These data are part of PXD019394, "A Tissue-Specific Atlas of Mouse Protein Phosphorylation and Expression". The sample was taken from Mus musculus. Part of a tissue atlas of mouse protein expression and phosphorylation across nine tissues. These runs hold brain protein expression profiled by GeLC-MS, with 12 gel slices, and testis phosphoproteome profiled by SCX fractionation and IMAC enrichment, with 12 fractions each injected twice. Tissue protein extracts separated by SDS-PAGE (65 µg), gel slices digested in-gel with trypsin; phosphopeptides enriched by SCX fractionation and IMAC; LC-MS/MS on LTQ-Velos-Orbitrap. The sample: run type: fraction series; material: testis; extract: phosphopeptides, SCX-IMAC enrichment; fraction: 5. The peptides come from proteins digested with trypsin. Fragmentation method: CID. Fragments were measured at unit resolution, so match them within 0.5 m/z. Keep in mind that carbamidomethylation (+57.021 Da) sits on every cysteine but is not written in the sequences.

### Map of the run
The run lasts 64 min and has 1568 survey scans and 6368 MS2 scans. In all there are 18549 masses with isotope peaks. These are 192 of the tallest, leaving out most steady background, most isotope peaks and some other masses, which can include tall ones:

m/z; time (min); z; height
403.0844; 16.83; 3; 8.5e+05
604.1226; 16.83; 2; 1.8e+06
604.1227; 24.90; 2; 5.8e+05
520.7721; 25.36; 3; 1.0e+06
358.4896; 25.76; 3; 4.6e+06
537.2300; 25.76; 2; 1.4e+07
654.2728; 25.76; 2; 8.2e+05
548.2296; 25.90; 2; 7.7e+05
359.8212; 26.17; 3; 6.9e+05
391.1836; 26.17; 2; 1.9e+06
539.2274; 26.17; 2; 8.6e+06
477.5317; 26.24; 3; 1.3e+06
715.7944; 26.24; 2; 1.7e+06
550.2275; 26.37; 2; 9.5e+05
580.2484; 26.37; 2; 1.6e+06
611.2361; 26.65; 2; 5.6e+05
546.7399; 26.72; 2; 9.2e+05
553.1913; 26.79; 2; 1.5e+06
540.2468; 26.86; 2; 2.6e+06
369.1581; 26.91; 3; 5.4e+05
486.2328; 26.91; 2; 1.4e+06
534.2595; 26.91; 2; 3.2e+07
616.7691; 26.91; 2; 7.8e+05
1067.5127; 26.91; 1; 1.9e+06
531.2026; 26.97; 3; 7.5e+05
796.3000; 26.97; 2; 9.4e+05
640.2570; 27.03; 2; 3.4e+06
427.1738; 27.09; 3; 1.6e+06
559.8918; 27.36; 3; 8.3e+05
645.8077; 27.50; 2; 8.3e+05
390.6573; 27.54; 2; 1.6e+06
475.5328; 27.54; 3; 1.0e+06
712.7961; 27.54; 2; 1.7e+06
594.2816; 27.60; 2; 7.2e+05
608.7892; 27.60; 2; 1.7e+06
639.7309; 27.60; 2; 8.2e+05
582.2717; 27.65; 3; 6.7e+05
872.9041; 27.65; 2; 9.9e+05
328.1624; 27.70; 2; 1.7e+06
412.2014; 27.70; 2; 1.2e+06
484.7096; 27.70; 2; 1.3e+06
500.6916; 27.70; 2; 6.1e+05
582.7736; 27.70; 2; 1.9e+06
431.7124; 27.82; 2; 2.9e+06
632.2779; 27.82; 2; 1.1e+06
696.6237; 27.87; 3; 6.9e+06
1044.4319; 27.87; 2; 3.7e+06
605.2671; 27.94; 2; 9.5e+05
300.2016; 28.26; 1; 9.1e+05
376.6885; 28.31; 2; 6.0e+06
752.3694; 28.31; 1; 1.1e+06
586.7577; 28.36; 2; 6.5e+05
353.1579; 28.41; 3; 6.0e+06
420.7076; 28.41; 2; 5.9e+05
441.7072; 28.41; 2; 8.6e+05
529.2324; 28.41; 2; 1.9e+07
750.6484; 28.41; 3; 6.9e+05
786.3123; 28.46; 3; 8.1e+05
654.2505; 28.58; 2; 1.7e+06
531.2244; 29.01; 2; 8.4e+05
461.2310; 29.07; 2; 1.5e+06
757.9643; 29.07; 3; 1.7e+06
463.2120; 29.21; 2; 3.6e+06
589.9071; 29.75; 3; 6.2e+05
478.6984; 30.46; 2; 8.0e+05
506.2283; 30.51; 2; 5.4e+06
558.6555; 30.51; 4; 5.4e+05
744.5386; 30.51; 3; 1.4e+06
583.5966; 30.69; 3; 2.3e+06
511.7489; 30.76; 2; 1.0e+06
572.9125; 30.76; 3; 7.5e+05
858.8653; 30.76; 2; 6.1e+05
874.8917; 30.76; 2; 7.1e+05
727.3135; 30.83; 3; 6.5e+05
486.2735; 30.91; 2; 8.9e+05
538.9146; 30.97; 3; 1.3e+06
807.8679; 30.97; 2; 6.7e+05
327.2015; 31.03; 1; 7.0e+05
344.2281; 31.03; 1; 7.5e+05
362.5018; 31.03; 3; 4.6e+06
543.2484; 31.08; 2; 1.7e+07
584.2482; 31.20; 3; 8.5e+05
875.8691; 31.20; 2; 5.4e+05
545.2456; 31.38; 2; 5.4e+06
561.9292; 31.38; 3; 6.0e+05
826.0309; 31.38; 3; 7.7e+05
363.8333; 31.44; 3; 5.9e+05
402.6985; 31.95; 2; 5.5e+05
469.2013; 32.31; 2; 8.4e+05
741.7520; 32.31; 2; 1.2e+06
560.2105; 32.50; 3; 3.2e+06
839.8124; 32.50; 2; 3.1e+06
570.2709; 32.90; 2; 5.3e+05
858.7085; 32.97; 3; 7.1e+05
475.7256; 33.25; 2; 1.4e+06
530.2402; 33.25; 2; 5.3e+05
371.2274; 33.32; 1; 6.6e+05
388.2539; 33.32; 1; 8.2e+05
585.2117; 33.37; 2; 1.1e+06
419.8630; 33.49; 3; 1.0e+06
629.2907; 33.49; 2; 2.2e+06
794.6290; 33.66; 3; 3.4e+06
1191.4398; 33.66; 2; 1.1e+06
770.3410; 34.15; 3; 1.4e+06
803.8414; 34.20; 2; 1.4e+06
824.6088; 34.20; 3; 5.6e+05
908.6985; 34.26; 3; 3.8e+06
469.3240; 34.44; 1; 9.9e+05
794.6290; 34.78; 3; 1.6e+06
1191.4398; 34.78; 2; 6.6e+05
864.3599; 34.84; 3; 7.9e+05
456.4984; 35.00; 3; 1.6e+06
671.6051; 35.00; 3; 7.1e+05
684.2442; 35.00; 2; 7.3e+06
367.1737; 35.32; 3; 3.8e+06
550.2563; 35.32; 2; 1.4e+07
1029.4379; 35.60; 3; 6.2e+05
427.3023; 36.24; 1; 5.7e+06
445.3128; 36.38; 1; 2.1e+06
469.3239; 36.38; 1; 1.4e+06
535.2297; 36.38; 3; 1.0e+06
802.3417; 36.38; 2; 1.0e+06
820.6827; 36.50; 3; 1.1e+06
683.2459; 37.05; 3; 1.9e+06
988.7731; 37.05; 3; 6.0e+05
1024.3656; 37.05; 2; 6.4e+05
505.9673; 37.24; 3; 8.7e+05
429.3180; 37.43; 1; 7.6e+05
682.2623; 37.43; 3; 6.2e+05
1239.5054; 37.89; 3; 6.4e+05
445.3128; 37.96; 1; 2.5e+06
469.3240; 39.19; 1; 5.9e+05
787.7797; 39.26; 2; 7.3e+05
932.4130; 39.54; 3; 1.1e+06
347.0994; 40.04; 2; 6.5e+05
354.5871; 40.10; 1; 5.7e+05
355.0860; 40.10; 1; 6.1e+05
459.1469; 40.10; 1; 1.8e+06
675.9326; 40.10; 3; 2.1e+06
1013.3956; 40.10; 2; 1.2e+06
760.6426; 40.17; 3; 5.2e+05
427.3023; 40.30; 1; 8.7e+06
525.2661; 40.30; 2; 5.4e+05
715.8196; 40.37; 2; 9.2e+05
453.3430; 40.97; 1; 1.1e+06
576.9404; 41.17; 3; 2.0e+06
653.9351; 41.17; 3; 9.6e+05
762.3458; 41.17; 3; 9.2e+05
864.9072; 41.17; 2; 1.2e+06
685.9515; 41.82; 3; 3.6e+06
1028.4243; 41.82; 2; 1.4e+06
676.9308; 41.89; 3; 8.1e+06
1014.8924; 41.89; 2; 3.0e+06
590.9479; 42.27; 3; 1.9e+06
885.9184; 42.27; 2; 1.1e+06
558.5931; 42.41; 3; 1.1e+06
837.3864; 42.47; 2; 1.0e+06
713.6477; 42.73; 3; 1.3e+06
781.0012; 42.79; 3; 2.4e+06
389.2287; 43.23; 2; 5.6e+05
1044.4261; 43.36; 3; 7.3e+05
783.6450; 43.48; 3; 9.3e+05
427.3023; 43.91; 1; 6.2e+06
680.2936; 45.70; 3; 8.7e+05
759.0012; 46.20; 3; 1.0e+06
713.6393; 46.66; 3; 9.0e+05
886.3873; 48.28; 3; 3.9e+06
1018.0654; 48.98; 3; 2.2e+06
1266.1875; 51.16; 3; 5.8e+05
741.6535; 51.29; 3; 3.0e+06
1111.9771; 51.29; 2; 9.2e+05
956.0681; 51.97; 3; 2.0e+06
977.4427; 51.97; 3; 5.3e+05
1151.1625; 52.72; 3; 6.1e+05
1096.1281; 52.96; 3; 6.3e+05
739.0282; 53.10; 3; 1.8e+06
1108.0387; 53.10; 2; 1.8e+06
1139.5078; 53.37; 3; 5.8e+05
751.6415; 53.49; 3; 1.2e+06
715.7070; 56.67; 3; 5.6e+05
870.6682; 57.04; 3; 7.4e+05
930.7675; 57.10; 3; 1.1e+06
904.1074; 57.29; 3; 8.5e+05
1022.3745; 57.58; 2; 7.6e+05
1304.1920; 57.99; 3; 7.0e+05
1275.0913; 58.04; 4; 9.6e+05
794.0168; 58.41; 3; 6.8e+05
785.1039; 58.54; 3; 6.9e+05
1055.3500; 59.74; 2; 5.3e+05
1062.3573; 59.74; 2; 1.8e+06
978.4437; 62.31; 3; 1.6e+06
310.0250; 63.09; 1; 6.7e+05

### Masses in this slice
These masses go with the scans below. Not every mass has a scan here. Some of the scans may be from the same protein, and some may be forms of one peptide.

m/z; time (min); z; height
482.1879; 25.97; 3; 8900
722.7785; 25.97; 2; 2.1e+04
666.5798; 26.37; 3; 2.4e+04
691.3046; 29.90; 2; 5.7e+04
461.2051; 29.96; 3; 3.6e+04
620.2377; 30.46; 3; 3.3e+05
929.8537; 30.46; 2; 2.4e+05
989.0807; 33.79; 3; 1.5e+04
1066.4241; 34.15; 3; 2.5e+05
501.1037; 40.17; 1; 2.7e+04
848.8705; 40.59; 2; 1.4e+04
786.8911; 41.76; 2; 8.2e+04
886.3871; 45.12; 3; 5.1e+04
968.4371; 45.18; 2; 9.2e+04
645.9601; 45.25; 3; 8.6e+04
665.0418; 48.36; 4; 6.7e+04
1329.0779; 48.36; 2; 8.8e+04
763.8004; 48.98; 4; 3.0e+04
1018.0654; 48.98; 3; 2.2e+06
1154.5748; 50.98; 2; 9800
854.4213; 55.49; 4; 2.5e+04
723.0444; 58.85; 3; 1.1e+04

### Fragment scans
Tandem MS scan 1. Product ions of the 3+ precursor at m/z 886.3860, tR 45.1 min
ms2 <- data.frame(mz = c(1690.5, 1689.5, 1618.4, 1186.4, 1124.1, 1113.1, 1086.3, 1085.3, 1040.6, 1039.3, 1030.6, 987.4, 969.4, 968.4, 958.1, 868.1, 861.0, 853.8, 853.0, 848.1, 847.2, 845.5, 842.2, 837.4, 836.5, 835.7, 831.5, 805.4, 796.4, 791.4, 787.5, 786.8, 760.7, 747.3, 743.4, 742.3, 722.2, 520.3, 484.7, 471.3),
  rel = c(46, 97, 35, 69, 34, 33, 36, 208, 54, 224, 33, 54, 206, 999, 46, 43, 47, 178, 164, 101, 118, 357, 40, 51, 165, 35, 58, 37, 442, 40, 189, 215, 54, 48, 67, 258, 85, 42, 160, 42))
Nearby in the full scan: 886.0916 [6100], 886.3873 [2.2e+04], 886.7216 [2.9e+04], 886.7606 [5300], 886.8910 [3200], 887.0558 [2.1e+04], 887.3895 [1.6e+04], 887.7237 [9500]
Assigned peaks:
471.3  y5
742.3  y8
968.4  y10
1039.3  y11
520.3  y11++
1186.4  y12
786.8  y16++
1124.1  y22++
722.2  b6
1085.3  b9
1689.5  b15
845.5  b15++
987.4  b9-H3PO4
760.7  b14-H3PO4++
796.4  b15-H3PO4++
484.7  y10++ or b8-H2O++
836.5  y17++ or b15-H2O++
853.8  parent-H3PO4+++
743.4  y8 isotope
969.4  y10 isotope
1086.3  b9 isotope
1690.5  b15 isotope
Hits:
  SRS[+79.9663]PVDS[+79.9663]PVPASMFAPEPSSPGAAR (favoured)
  S[+79.9663]RSPVDS[+79.9663]PVPASMFAPEPSSPGAAR (outside chance)
From: GTP-binding protein 1 (Gtpbp1, O08582)

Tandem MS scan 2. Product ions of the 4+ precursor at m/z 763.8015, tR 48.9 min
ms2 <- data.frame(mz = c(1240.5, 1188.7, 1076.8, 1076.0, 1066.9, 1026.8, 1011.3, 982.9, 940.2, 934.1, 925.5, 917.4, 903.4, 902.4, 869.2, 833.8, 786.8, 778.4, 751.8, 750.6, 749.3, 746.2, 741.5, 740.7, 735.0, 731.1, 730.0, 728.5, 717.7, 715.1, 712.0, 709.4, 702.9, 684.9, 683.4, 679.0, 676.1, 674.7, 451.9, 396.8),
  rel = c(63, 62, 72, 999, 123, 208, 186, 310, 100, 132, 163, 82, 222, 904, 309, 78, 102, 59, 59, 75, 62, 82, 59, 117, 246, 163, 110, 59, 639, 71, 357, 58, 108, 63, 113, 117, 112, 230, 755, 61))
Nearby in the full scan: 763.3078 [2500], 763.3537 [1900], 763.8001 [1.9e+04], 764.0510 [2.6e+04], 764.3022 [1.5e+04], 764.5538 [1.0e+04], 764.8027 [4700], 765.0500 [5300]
Assigned peaks:
676.1  y6
902.4  y8
451.9  y8++
786.8  y15++
683.4  b11++
740.7  b12++
833.8  b14++
869.2  b15++
982.9  b17++
1011.3  b18++
1076.0  b19++
1188.7  b21++
684.9  y13-H2O++
749.3  y14-H2O++
934.1  b17-H3PO4++
1026.8  b19-H3PO4++
1066.9  b19-H2O++
903.4  y8 isotope
Hits:
  LHGGFDS[+79.9663]DCS[+79.9663]EDGEALNGEPELDLTSK (probable)
From: GTP-binding protein 1 (Gtpbp1, O08582)

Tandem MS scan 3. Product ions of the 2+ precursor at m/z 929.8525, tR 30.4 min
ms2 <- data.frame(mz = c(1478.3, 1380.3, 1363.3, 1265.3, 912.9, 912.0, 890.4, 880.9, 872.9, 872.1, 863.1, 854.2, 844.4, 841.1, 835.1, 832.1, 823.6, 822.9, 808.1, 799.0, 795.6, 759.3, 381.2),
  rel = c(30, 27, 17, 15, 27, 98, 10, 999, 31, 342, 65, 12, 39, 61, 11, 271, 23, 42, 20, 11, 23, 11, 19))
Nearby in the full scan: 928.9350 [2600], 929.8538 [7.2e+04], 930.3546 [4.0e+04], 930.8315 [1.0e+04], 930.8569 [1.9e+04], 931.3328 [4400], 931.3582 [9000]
Assigned peaks:
863.1  y7
844.4  y15++
1363.3  b13
1478.3  b14
795.6  y15-H3PO4++
1265.3  b13-H3PO4
1380.3  b14-H3PO4
808.1  b16-H3PO4++
880.9  parent-H3PO4++
Hits:
  GNGS[+79.9663]GGSRENS[+79.9663]TVDFSK (outside chance)
  GNGSGGS[+79.9663]RENS[+79.9663]TVDFSK (outside chance)
  GNGS[+79.9663]GGSRENST[+79.9663]VDFSK (outside chance)
  GNGS[+79.9663]GGS[+79.9663]RENSTVDFSK (outside chance)
From: Anion exchange protein (Slc4a7, I1VGT4), if the peptide is right

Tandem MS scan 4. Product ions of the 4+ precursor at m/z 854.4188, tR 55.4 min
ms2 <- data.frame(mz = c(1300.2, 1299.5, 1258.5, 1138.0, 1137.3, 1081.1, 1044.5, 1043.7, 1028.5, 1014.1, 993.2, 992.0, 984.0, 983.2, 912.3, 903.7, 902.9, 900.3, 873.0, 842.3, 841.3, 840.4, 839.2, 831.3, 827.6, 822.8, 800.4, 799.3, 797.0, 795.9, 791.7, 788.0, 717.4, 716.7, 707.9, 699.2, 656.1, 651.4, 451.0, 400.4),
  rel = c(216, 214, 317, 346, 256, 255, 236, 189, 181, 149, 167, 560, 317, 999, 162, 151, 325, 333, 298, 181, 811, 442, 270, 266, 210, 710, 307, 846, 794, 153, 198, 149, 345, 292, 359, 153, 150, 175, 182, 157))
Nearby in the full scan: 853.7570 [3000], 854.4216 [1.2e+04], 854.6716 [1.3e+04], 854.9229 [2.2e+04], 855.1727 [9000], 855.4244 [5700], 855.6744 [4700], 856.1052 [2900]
Assigned peaks:
799.3  y7
400.4  y7++
900.3  y8
1028.5  y9
912.3  y17++
992.0  y18++
1044.5  b9
716.7  b13++
797.0  b14++
840.4  b15++
1081.1  b20++
1138.0  b21++
1258.5  b23++
791.7  b15-H3PO4++
831.3  b15-H2O++
1299.5  b24-H2O++
451.0  y8++ or a4
800.4  y7 isotope
Hits:
  VDS[+79.9663]PSHELVTSSLCSPSPSLLLQTPQAQSLR (uncertain)
  VDSPS[+79.9663]HELVTSSLCSPSPSLLLQTPQAQSLR (outside chance)
From: Death domain-associated protein 6 (Daxx, O35613), if the peptide is right

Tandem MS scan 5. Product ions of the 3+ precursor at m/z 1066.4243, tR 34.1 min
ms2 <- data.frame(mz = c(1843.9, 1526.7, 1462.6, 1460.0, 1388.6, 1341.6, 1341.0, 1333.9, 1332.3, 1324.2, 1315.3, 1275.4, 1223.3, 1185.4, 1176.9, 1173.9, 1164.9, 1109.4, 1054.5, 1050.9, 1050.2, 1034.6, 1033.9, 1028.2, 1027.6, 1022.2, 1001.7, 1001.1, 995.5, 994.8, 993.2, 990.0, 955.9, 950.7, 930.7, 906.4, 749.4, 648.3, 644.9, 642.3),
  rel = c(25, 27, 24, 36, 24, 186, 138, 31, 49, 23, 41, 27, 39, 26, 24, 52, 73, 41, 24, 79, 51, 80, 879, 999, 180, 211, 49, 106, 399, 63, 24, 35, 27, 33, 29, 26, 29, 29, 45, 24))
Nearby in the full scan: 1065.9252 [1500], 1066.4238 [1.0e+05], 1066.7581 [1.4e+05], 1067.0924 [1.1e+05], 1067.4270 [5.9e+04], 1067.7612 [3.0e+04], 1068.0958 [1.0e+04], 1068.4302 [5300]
Assigned peaks:
648.3  y5
993.2  y8
644.9  y10++
930.7  y15++
994.8  y16++
1223.3  y20++
990.0  b18-H3PO4++
1033.9  parent-H3PO4+++
Hits:
  [-17.0265]-QS[+79.9663]NASSDVEVEEKETNVS[+79.9663]KEDTDQEEK (outside chance)
  [-17.0265]-QSNAS[+79.9663]SDVEVEEKETNVS[+79.9663]KEDTDQEEK (outside chance)
  [-17.0265]-QSNASS[+79.9663]DVEVEEKETNVS[+79.9663]KEDTDQEEK (outside chance)
From: PC4 and SFRS1-interacting protein (Psip1, Q99JF8), if the peptide is right

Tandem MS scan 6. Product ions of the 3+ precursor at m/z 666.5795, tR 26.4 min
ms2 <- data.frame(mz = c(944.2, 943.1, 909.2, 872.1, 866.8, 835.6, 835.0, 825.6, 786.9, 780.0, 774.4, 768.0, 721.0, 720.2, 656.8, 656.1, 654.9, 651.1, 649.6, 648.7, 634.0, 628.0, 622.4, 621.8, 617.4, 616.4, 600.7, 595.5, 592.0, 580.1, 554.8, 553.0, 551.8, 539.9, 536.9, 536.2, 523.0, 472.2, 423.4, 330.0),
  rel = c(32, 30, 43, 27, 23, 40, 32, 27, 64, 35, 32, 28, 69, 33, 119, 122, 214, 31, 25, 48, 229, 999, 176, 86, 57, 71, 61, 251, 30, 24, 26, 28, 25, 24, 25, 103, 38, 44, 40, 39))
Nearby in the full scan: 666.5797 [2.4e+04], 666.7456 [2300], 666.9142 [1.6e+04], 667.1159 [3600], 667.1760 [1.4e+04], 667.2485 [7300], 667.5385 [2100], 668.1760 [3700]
Assigned peaks:
472.2  y8++
536.2  y9++
786.9  y13++
774.4  y7-H3PO4
423.4  y8-H3PO4++
551.8  y10-H3PO4++
616.4  y11-H3PO4++
634.0  parent-H3PO4+++
Hits:
  EDT[+79.9663]DQEEKAS[+79.9663]NEDVTK (uncertain)
  EDT[+79.9663]DQEEKASNEDVT[+79.9663]K (uncertain)
From: PC4 and SFRS1-interacting protein (Psip1, Q99JF8)

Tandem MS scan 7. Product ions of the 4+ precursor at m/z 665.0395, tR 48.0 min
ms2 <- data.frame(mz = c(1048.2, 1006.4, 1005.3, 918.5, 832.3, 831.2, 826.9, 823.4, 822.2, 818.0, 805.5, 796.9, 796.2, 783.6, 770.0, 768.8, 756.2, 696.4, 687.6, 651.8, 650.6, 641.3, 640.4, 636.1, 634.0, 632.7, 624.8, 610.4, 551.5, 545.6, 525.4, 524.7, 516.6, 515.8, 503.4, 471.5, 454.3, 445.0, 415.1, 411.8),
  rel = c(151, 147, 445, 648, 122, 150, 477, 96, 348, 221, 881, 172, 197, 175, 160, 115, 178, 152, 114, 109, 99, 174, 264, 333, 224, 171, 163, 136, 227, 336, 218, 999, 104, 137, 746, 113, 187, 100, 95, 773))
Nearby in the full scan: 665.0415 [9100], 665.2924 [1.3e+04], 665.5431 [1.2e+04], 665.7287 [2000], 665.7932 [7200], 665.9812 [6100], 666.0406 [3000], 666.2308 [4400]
Assigned peaks:
471.5  y5
822.2  y8
411.8  y8++
524.7  y10++
634.0  y12++
826.9  y16++
1005.3  b9
503.4  b9++
696.4  b13++
770.0  b14++
805.5  b15++
918.5  b17++
650.6  y13-H3PO4++
823.4  y8 isotope
1006.4  b9 isotope
Hits:
  SRSPVDS[+79.9663]PVPASMFAPEPSS[+79.9663]PGAAR (uncertain)
  SRS[+79.9663]PVDSPVPASMFAPEPSS[+79.9663]PGAAR (outside chance)
  SRSPVDS[+79.9663]PVPASMFAPEPS[+79.9663]SPGAAR (outside chance)
From: GTP-binding protein 1 (Gtpbp1, O08582), if the peptide is right

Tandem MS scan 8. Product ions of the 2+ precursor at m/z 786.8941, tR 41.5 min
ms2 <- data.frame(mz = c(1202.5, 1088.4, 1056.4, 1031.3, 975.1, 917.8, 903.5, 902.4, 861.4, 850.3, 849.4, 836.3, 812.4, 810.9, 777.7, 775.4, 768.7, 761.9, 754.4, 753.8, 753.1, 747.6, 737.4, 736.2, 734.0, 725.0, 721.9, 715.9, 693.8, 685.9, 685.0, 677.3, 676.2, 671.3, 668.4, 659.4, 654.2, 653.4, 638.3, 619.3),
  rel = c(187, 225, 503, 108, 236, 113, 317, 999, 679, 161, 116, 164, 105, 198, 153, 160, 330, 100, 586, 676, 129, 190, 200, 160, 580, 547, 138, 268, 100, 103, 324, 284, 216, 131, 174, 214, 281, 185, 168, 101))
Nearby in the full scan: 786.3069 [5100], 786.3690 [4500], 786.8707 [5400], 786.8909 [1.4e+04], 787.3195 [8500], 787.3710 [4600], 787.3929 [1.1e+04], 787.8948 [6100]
Assigned peaks:
676.2  y6
902.4  y8
1031.3  y9
1088.4  y10
1202.5  y11
693.8  y13++
671.3  b7
654.2  b7-NH3
777.7  parent-H2O++
903.5  y8 isotope
Hits:
  GEALNGEPELDLTSK (secure)
From: GTP-binding protein 1 (Gtpbp1, O08582)

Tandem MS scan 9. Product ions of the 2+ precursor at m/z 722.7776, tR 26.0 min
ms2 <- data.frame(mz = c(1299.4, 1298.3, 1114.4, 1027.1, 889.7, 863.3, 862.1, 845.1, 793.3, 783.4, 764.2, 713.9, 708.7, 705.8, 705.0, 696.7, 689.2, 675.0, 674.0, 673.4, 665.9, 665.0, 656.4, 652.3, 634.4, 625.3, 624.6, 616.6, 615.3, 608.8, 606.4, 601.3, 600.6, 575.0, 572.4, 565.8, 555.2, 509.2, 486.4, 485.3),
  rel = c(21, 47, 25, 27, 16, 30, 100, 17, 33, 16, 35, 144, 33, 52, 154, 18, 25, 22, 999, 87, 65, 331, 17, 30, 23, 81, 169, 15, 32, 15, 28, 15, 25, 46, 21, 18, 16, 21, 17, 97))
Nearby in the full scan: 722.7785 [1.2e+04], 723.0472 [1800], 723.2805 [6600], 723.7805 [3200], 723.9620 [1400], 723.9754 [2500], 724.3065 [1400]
Assigned peaks:
485.3  y4
652.3  y5
1114.4  y9
615.3  y10++
555.2  b5
793.3  b7
1298.3  b11
634.4  y5-H2O
705.0  b6-NH3
862.1  b8-H3PO4
600.6  b11-H3PO4++
674.0  parent-H3PO4++
713.9  parent-H2O++
486.4  y4 isotope
705.8  b6-NH3 isotope
863.3  b8-H3PO4 isotope
1299.4  b11 isotope
Hits:
  NTDSHS[+79.9663]AS[+79.9663]PQLK (probable)
  NTDS[+79.9663]HSAS[+79.9663]PQLK (outside chance)
From: DNA topoisomerase 2-binding protein 1 (Topbp1, Q6ZQF0)

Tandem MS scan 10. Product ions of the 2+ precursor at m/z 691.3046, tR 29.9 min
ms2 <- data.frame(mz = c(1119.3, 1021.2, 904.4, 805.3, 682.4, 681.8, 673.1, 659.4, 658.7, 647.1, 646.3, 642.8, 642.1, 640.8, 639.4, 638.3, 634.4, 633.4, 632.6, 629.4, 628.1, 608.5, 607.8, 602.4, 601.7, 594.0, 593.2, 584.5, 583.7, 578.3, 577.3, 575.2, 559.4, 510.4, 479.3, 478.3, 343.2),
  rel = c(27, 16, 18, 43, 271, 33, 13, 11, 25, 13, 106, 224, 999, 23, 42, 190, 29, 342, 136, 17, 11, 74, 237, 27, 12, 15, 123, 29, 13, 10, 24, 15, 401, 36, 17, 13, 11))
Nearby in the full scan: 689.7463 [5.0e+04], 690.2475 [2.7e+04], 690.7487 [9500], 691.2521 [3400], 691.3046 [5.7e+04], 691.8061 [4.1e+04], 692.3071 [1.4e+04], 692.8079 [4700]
Assigned peaks:
343.2  y3
638.3  y6
805.3  y7
607.8  y11++
577.3  b5
510.4  y10-H3PO4++
479.3  b5-H3PO4
646.3  b6-H3PO4
1119.3  b10-NH3
642.1  parent-H3PO4++
682.4  parent-H2O++
578.3  b5 isotope
639.4  y6 isotope
647.1  b6-H3PO4 isotope
Hits:
  S[+79.9663]PGRVS[+79.9663]PPTPAR (probable)
From: Histone acetyltransferase KAT8 (Kat8, Q9D1P2)

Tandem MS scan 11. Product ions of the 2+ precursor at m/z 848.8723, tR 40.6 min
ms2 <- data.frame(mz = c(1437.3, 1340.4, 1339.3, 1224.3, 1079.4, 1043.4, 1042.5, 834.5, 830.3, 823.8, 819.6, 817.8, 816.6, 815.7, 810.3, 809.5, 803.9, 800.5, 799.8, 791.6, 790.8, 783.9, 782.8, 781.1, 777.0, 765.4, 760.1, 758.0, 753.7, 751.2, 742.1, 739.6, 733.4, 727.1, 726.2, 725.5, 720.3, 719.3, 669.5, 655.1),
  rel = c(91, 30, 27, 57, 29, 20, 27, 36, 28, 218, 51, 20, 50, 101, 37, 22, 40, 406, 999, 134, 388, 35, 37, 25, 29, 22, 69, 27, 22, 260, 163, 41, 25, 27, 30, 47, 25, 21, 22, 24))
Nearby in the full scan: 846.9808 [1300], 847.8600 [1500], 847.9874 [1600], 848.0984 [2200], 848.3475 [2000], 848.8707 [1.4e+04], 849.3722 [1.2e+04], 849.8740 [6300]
Assigned peaks:
655.1  y5
1079.4  y8
1437.3  b11
1339.3  b11-H3PO4
799.8  parent-H3PO4++
Hits:
  FLNRSS[+79.9663]QES[+79.9663]LDIK (favoured)
  FLNRS[+79.9663]SQES[+79.9663]LDIK (outside chance)
From: Ribosomal protein S6 kinase delta-1 (Rps6kc1, Q8BLK9)

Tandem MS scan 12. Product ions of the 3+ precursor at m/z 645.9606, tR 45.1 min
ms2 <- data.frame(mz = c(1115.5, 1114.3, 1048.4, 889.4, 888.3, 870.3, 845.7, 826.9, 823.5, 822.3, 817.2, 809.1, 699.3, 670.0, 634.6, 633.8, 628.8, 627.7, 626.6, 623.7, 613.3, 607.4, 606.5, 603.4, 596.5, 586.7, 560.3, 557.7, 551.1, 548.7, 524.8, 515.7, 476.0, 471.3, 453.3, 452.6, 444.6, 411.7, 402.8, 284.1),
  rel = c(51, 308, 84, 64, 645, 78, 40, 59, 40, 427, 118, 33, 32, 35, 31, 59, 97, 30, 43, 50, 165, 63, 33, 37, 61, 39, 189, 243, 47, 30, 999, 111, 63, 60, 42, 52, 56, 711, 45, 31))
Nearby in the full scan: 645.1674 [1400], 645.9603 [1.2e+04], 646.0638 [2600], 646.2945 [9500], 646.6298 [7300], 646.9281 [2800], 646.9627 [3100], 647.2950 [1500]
Assigned peaks:
471.3  y5
822.3  y8
411.7  y8++
1048.4  y10
524.8  y10++
560.3  y11++
633.8  y12++
699.3  y13++
826.9  y16++
284.1  b3
817.2  b8
888.3  b9
444.6  b9++
1114.3  b11
557.7  b11++
606.5  b12++
453.3  y5-H2O
515.7  y10-H2O++
870.3  b9-H2O
548.7  b11-H2O++
613.3  parent-H3PO4+++
823.5  y8 isotope
889.4  b9 isotope
1115.5  b11 isotope
Hits:
  SPVPASMFAPEPSS[+79.9663]PGAAR (favoured)
  SPVPASMFAPEPS[+79.9663]SPGAAR (outside chance)
From: GTP-binding protein 1 (Gtpbp1, O08582)

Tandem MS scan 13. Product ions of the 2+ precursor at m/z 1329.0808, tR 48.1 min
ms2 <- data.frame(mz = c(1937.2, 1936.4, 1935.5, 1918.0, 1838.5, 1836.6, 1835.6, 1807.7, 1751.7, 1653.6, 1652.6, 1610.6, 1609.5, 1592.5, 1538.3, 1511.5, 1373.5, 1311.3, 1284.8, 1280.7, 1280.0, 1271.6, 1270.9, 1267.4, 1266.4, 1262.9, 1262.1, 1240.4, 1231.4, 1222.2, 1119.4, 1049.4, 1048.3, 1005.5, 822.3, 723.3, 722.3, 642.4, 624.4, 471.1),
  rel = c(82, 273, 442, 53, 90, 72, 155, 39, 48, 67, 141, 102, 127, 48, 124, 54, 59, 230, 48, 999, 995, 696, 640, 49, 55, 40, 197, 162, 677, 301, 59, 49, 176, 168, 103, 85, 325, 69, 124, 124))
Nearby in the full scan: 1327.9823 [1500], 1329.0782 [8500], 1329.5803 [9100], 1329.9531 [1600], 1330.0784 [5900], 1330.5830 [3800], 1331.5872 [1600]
Assigned peaks:
471.1  y5
822.3  y8
1048.3  y10
1119.4  y11
1266.4  y12
1652.6  y16
1751.7  y17
1935.5  y19
722.3  b6
1005.5  b9
1538.3  b14
1609.5  b15
1835.6  b17
1918.0  y19-H2O
1373.5  b13-H2O
1511.5  b15-H3PO4
1592.5  b15-NH3
1807.7  a17
1280.0  parent-H3PO4++
723.3  b6 isotope
1049.4  y10 isotope
1267.4  y12 isotope
1610.6  b15 isotope
1836.6  b17 isotope
1936.4  y19 isotope
Hits:
  SRS[+79.9663]PVDSPVPASMFAPEPSS[+79.9663]PGAAR (uncertain)
  SRSPVDS[+79.9663]PVPASMFAPEPSS[+79.9663]PGAAR (outside chance)
  SRS[+79.9663]PVDSPVPASMFAPEPS[+79.9663]SPGAAR (outside chance)
  S[+79.9663]RSPVDSPVPASMFAPEPSS[+79.9663]PGAAR (outside chance)
From: GTP-binding protein 1 (Gtpbp1, O08582)

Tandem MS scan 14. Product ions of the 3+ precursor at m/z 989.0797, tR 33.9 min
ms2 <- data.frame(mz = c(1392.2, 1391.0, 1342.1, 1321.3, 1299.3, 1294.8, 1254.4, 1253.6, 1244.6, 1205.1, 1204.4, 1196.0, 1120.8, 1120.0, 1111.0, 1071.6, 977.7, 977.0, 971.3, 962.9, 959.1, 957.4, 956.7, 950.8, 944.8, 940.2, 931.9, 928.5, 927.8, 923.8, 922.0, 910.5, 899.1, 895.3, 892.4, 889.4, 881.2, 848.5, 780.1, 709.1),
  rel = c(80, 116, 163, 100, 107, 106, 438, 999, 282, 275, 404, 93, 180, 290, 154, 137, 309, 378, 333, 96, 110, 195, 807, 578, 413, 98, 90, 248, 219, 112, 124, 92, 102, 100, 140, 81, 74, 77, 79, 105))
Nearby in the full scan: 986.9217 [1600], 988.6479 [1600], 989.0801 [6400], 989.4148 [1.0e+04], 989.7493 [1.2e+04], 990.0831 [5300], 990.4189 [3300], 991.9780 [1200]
Assigned peaks:
950.8  y17++
1205.1  y22++
1253.6  y23++
1391.0  y26++
977.7  b19++
1244.6  y23-H2O++
1342.1  y26-H3PO4++
881.2  b10-H2O
927.8  b18++ or y26+++
1120.0  y20++ or b22-H3PO4++
956.7  parent-H3PO4+++
Hits:
  ALSSTPAVGDS[+79.9663]PENHS[+79.9663]GSVESS[+79.9663]PGSLKK (outside chance)
  ALSSTPAVGDS[+79.9663]PENHSGS[+79.9663]VESS[+79.9663]PGSLKK (outside chance)
  ALSSTPAVGDS[+79.9663]PENHSGSVES[+79.9663]S[+79.9663]PGSLKK (outside chance)
  ALSSTPAVGDS[+79.9663]PENHSGSVESS[+79.9663]PGS[+79.9663]LKK (outside chance)
From: Tudor domain-containing protein 5 (Tdrd5, Q5VCS6), if the peptide is right

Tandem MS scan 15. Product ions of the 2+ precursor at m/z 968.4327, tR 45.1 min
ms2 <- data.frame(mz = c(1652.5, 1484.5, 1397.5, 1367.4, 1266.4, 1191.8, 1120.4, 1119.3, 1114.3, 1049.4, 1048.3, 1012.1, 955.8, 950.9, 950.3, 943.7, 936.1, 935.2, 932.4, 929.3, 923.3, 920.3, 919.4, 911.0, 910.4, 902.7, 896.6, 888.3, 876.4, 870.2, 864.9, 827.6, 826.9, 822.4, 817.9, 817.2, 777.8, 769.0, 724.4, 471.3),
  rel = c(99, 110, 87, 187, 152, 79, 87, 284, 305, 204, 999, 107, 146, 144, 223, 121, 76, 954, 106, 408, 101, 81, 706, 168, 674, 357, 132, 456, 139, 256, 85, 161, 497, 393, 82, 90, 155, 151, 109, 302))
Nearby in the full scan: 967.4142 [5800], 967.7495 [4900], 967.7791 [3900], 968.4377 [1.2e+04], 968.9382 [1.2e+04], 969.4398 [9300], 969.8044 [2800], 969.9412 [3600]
Assigned peaks:
471.3  y5
822.4  y8
1048.3  y10
1119.3  y11
1266.4  y12
1397.5  y13
1484.5  y14
1652.5  y16
826.9  y16++
876.4  y17++
817.2  b8
888.3  b9
1114.3  b11
724.4  y8-H3PO4
950.3  y10-H3PO4
777.8  y16-H3PO4++
817.9  y16-H2O++
827.6  y17-H3PO4++
870.2  b9-H2O
1367.4  b14-H3PO4
919.4  parent-H3PO4++
1049.4  y10 isotope
1120.4  y11 isotope
Hits:
  SPVPASMFAPEPSS[+79.9663]PGAAR (favoured)
  SPVPASMFAPEPS[+79.9663]SPGAAR (outside chance)
From: GTP-binding protein 1 (Gtpbp1, O08582)

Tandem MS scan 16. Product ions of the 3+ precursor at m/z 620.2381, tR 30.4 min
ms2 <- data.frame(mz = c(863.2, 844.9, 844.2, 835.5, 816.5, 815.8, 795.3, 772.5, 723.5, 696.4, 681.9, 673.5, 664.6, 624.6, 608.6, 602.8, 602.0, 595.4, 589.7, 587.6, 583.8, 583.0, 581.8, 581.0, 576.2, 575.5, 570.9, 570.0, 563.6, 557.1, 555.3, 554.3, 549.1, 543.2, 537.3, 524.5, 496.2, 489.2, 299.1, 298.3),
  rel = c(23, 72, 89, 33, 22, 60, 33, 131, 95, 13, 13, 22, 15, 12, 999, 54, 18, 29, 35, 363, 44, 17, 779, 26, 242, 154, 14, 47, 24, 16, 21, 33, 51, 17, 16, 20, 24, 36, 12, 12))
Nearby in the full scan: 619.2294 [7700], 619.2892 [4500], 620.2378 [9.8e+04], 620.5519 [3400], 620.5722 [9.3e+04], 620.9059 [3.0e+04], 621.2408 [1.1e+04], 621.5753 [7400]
Assigned peaks:
496.2  y4
863.2  y7
489.2  y8++
772.5  y13++
815.8  y14++
844.2  y15++
581.8  b11++
723.5  y13-H3PO4++
795.3  y15-H3PO4++
583.8  b12-H3PO4++
587.6  parent-H3PO4+++
Hits:
  GNGSGGS[+79.9663]RENS[+79.9663]TVDFSK (favoured)
  GNGS[+79.9663]GGSRENS[+79.9663]TVDFSK (outside chance)
  GNGSGGS[+79.9663]RENST[+79.9663]VDFSK (outside chance)
From: Anion exchange protein (Slc4a7, I1VGT4)

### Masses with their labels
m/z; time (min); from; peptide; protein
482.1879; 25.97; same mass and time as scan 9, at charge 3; NTDSHS[+79.9663]AS[+79.9663]PQLK (site uncertain); Topbp1
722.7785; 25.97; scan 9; NTDSHS[+79.9663]AS[+79.9663]PQLK (site uncertain); Topbp1
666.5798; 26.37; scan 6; EDT[+79.9663]DQEEKAS[+79.9663]NEDVTK (site uncertain); Psip1
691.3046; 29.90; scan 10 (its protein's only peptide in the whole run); S[+79.9663]PGRVS[+79.9663]PPTPAR; Kat8 (rests on one peptide)
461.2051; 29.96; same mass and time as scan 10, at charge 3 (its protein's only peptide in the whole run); S[+79.9663]PGRVS[+79.9663]PPTPAR; Kat8 (rests on one peptide)
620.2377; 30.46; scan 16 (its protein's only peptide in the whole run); GNGSGGS[+79.9663]RENS[+79.9663]TVDFSK (site uncertain); Slc4a7 (rests on one peptide)
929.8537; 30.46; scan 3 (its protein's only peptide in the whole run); GNGS[+79.9663]GGSRENS[+79.9663]TVDFSK (only a guess); Slc4a7, if the peptide is right (rests on one peptide)
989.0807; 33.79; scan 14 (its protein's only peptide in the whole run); ALSSTPAVGDS[+79.9663]PENHS[+79.9663]GSVESS[+79.9663]PGSLKK (only a guess); Tdrd5, if the peptide is right (rests on one peptide)
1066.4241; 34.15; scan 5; [-17.0265]-QS[+79.9663]NASSDVEVEEKETNVS[+79.9663]KEDTDQEEK (only a guess); Psip1, if the peptide is right
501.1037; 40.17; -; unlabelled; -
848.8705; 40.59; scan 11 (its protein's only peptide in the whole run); FLNRSS[+79.9663]QES[+79.9663]LDIK (site uncertain); Rps6kc1 (rests on one peptide)
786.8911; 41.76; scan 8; GEALNGEPELDLTSK; Gtpbp1
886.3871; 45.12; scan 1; SRS[+79.9663]PVDS[+79.9663]PVPASMFAPEPSSPGAAR (site uncertain); Gtpbp1
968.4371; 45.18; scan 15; SPVPASMFAPEPSS[+79.9663]PGAAR (site uncertain); Gtpbp1
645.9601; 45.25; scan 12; SPVPASMFAPEPSS[+79.9663]PGAAR (site uncertain); Gtpbp1
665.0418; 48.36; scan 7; SRSPVDS[+79.9663]PVPASMFAPEPSS[+79.9663]PGAAR (only a guess); Gtpbp1, if the peptide is right
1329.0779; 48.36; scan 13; SRS[+79.9663]PVDSPVPASMFAPEPSS[+79.9663]PGAAR (site uncertain); Gtpbp1
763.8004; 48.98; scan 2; LHGGFDS[+79.9663]DCS[+79.9663]EDGEALNGEPELDLTSK; Gtpbp1
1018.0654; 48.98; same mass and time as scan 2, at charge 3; LHGGFDS[+79.9663]DCS[+79.9663]EDGEALNGEPELDLTSK; Gtpbp1
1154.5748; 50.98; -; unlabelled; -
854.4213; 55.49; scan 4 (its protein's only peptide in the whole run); VDS[+79.9663]PSHELVTSSLCSPSPSLLLQTPQAQSLR (uncertain); Daxx, if the peptide is right (rests on one peptide)
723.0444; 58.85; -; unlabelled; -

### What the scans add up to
- Scans 1, 2, 8, 12, 13 and 15: 4 peptides of GTP-binding protein 1 (Gtpbp1, O08582). These scans cover residues 6-30 and 38-64 of its 668 residues. Scan 7 may belong here too.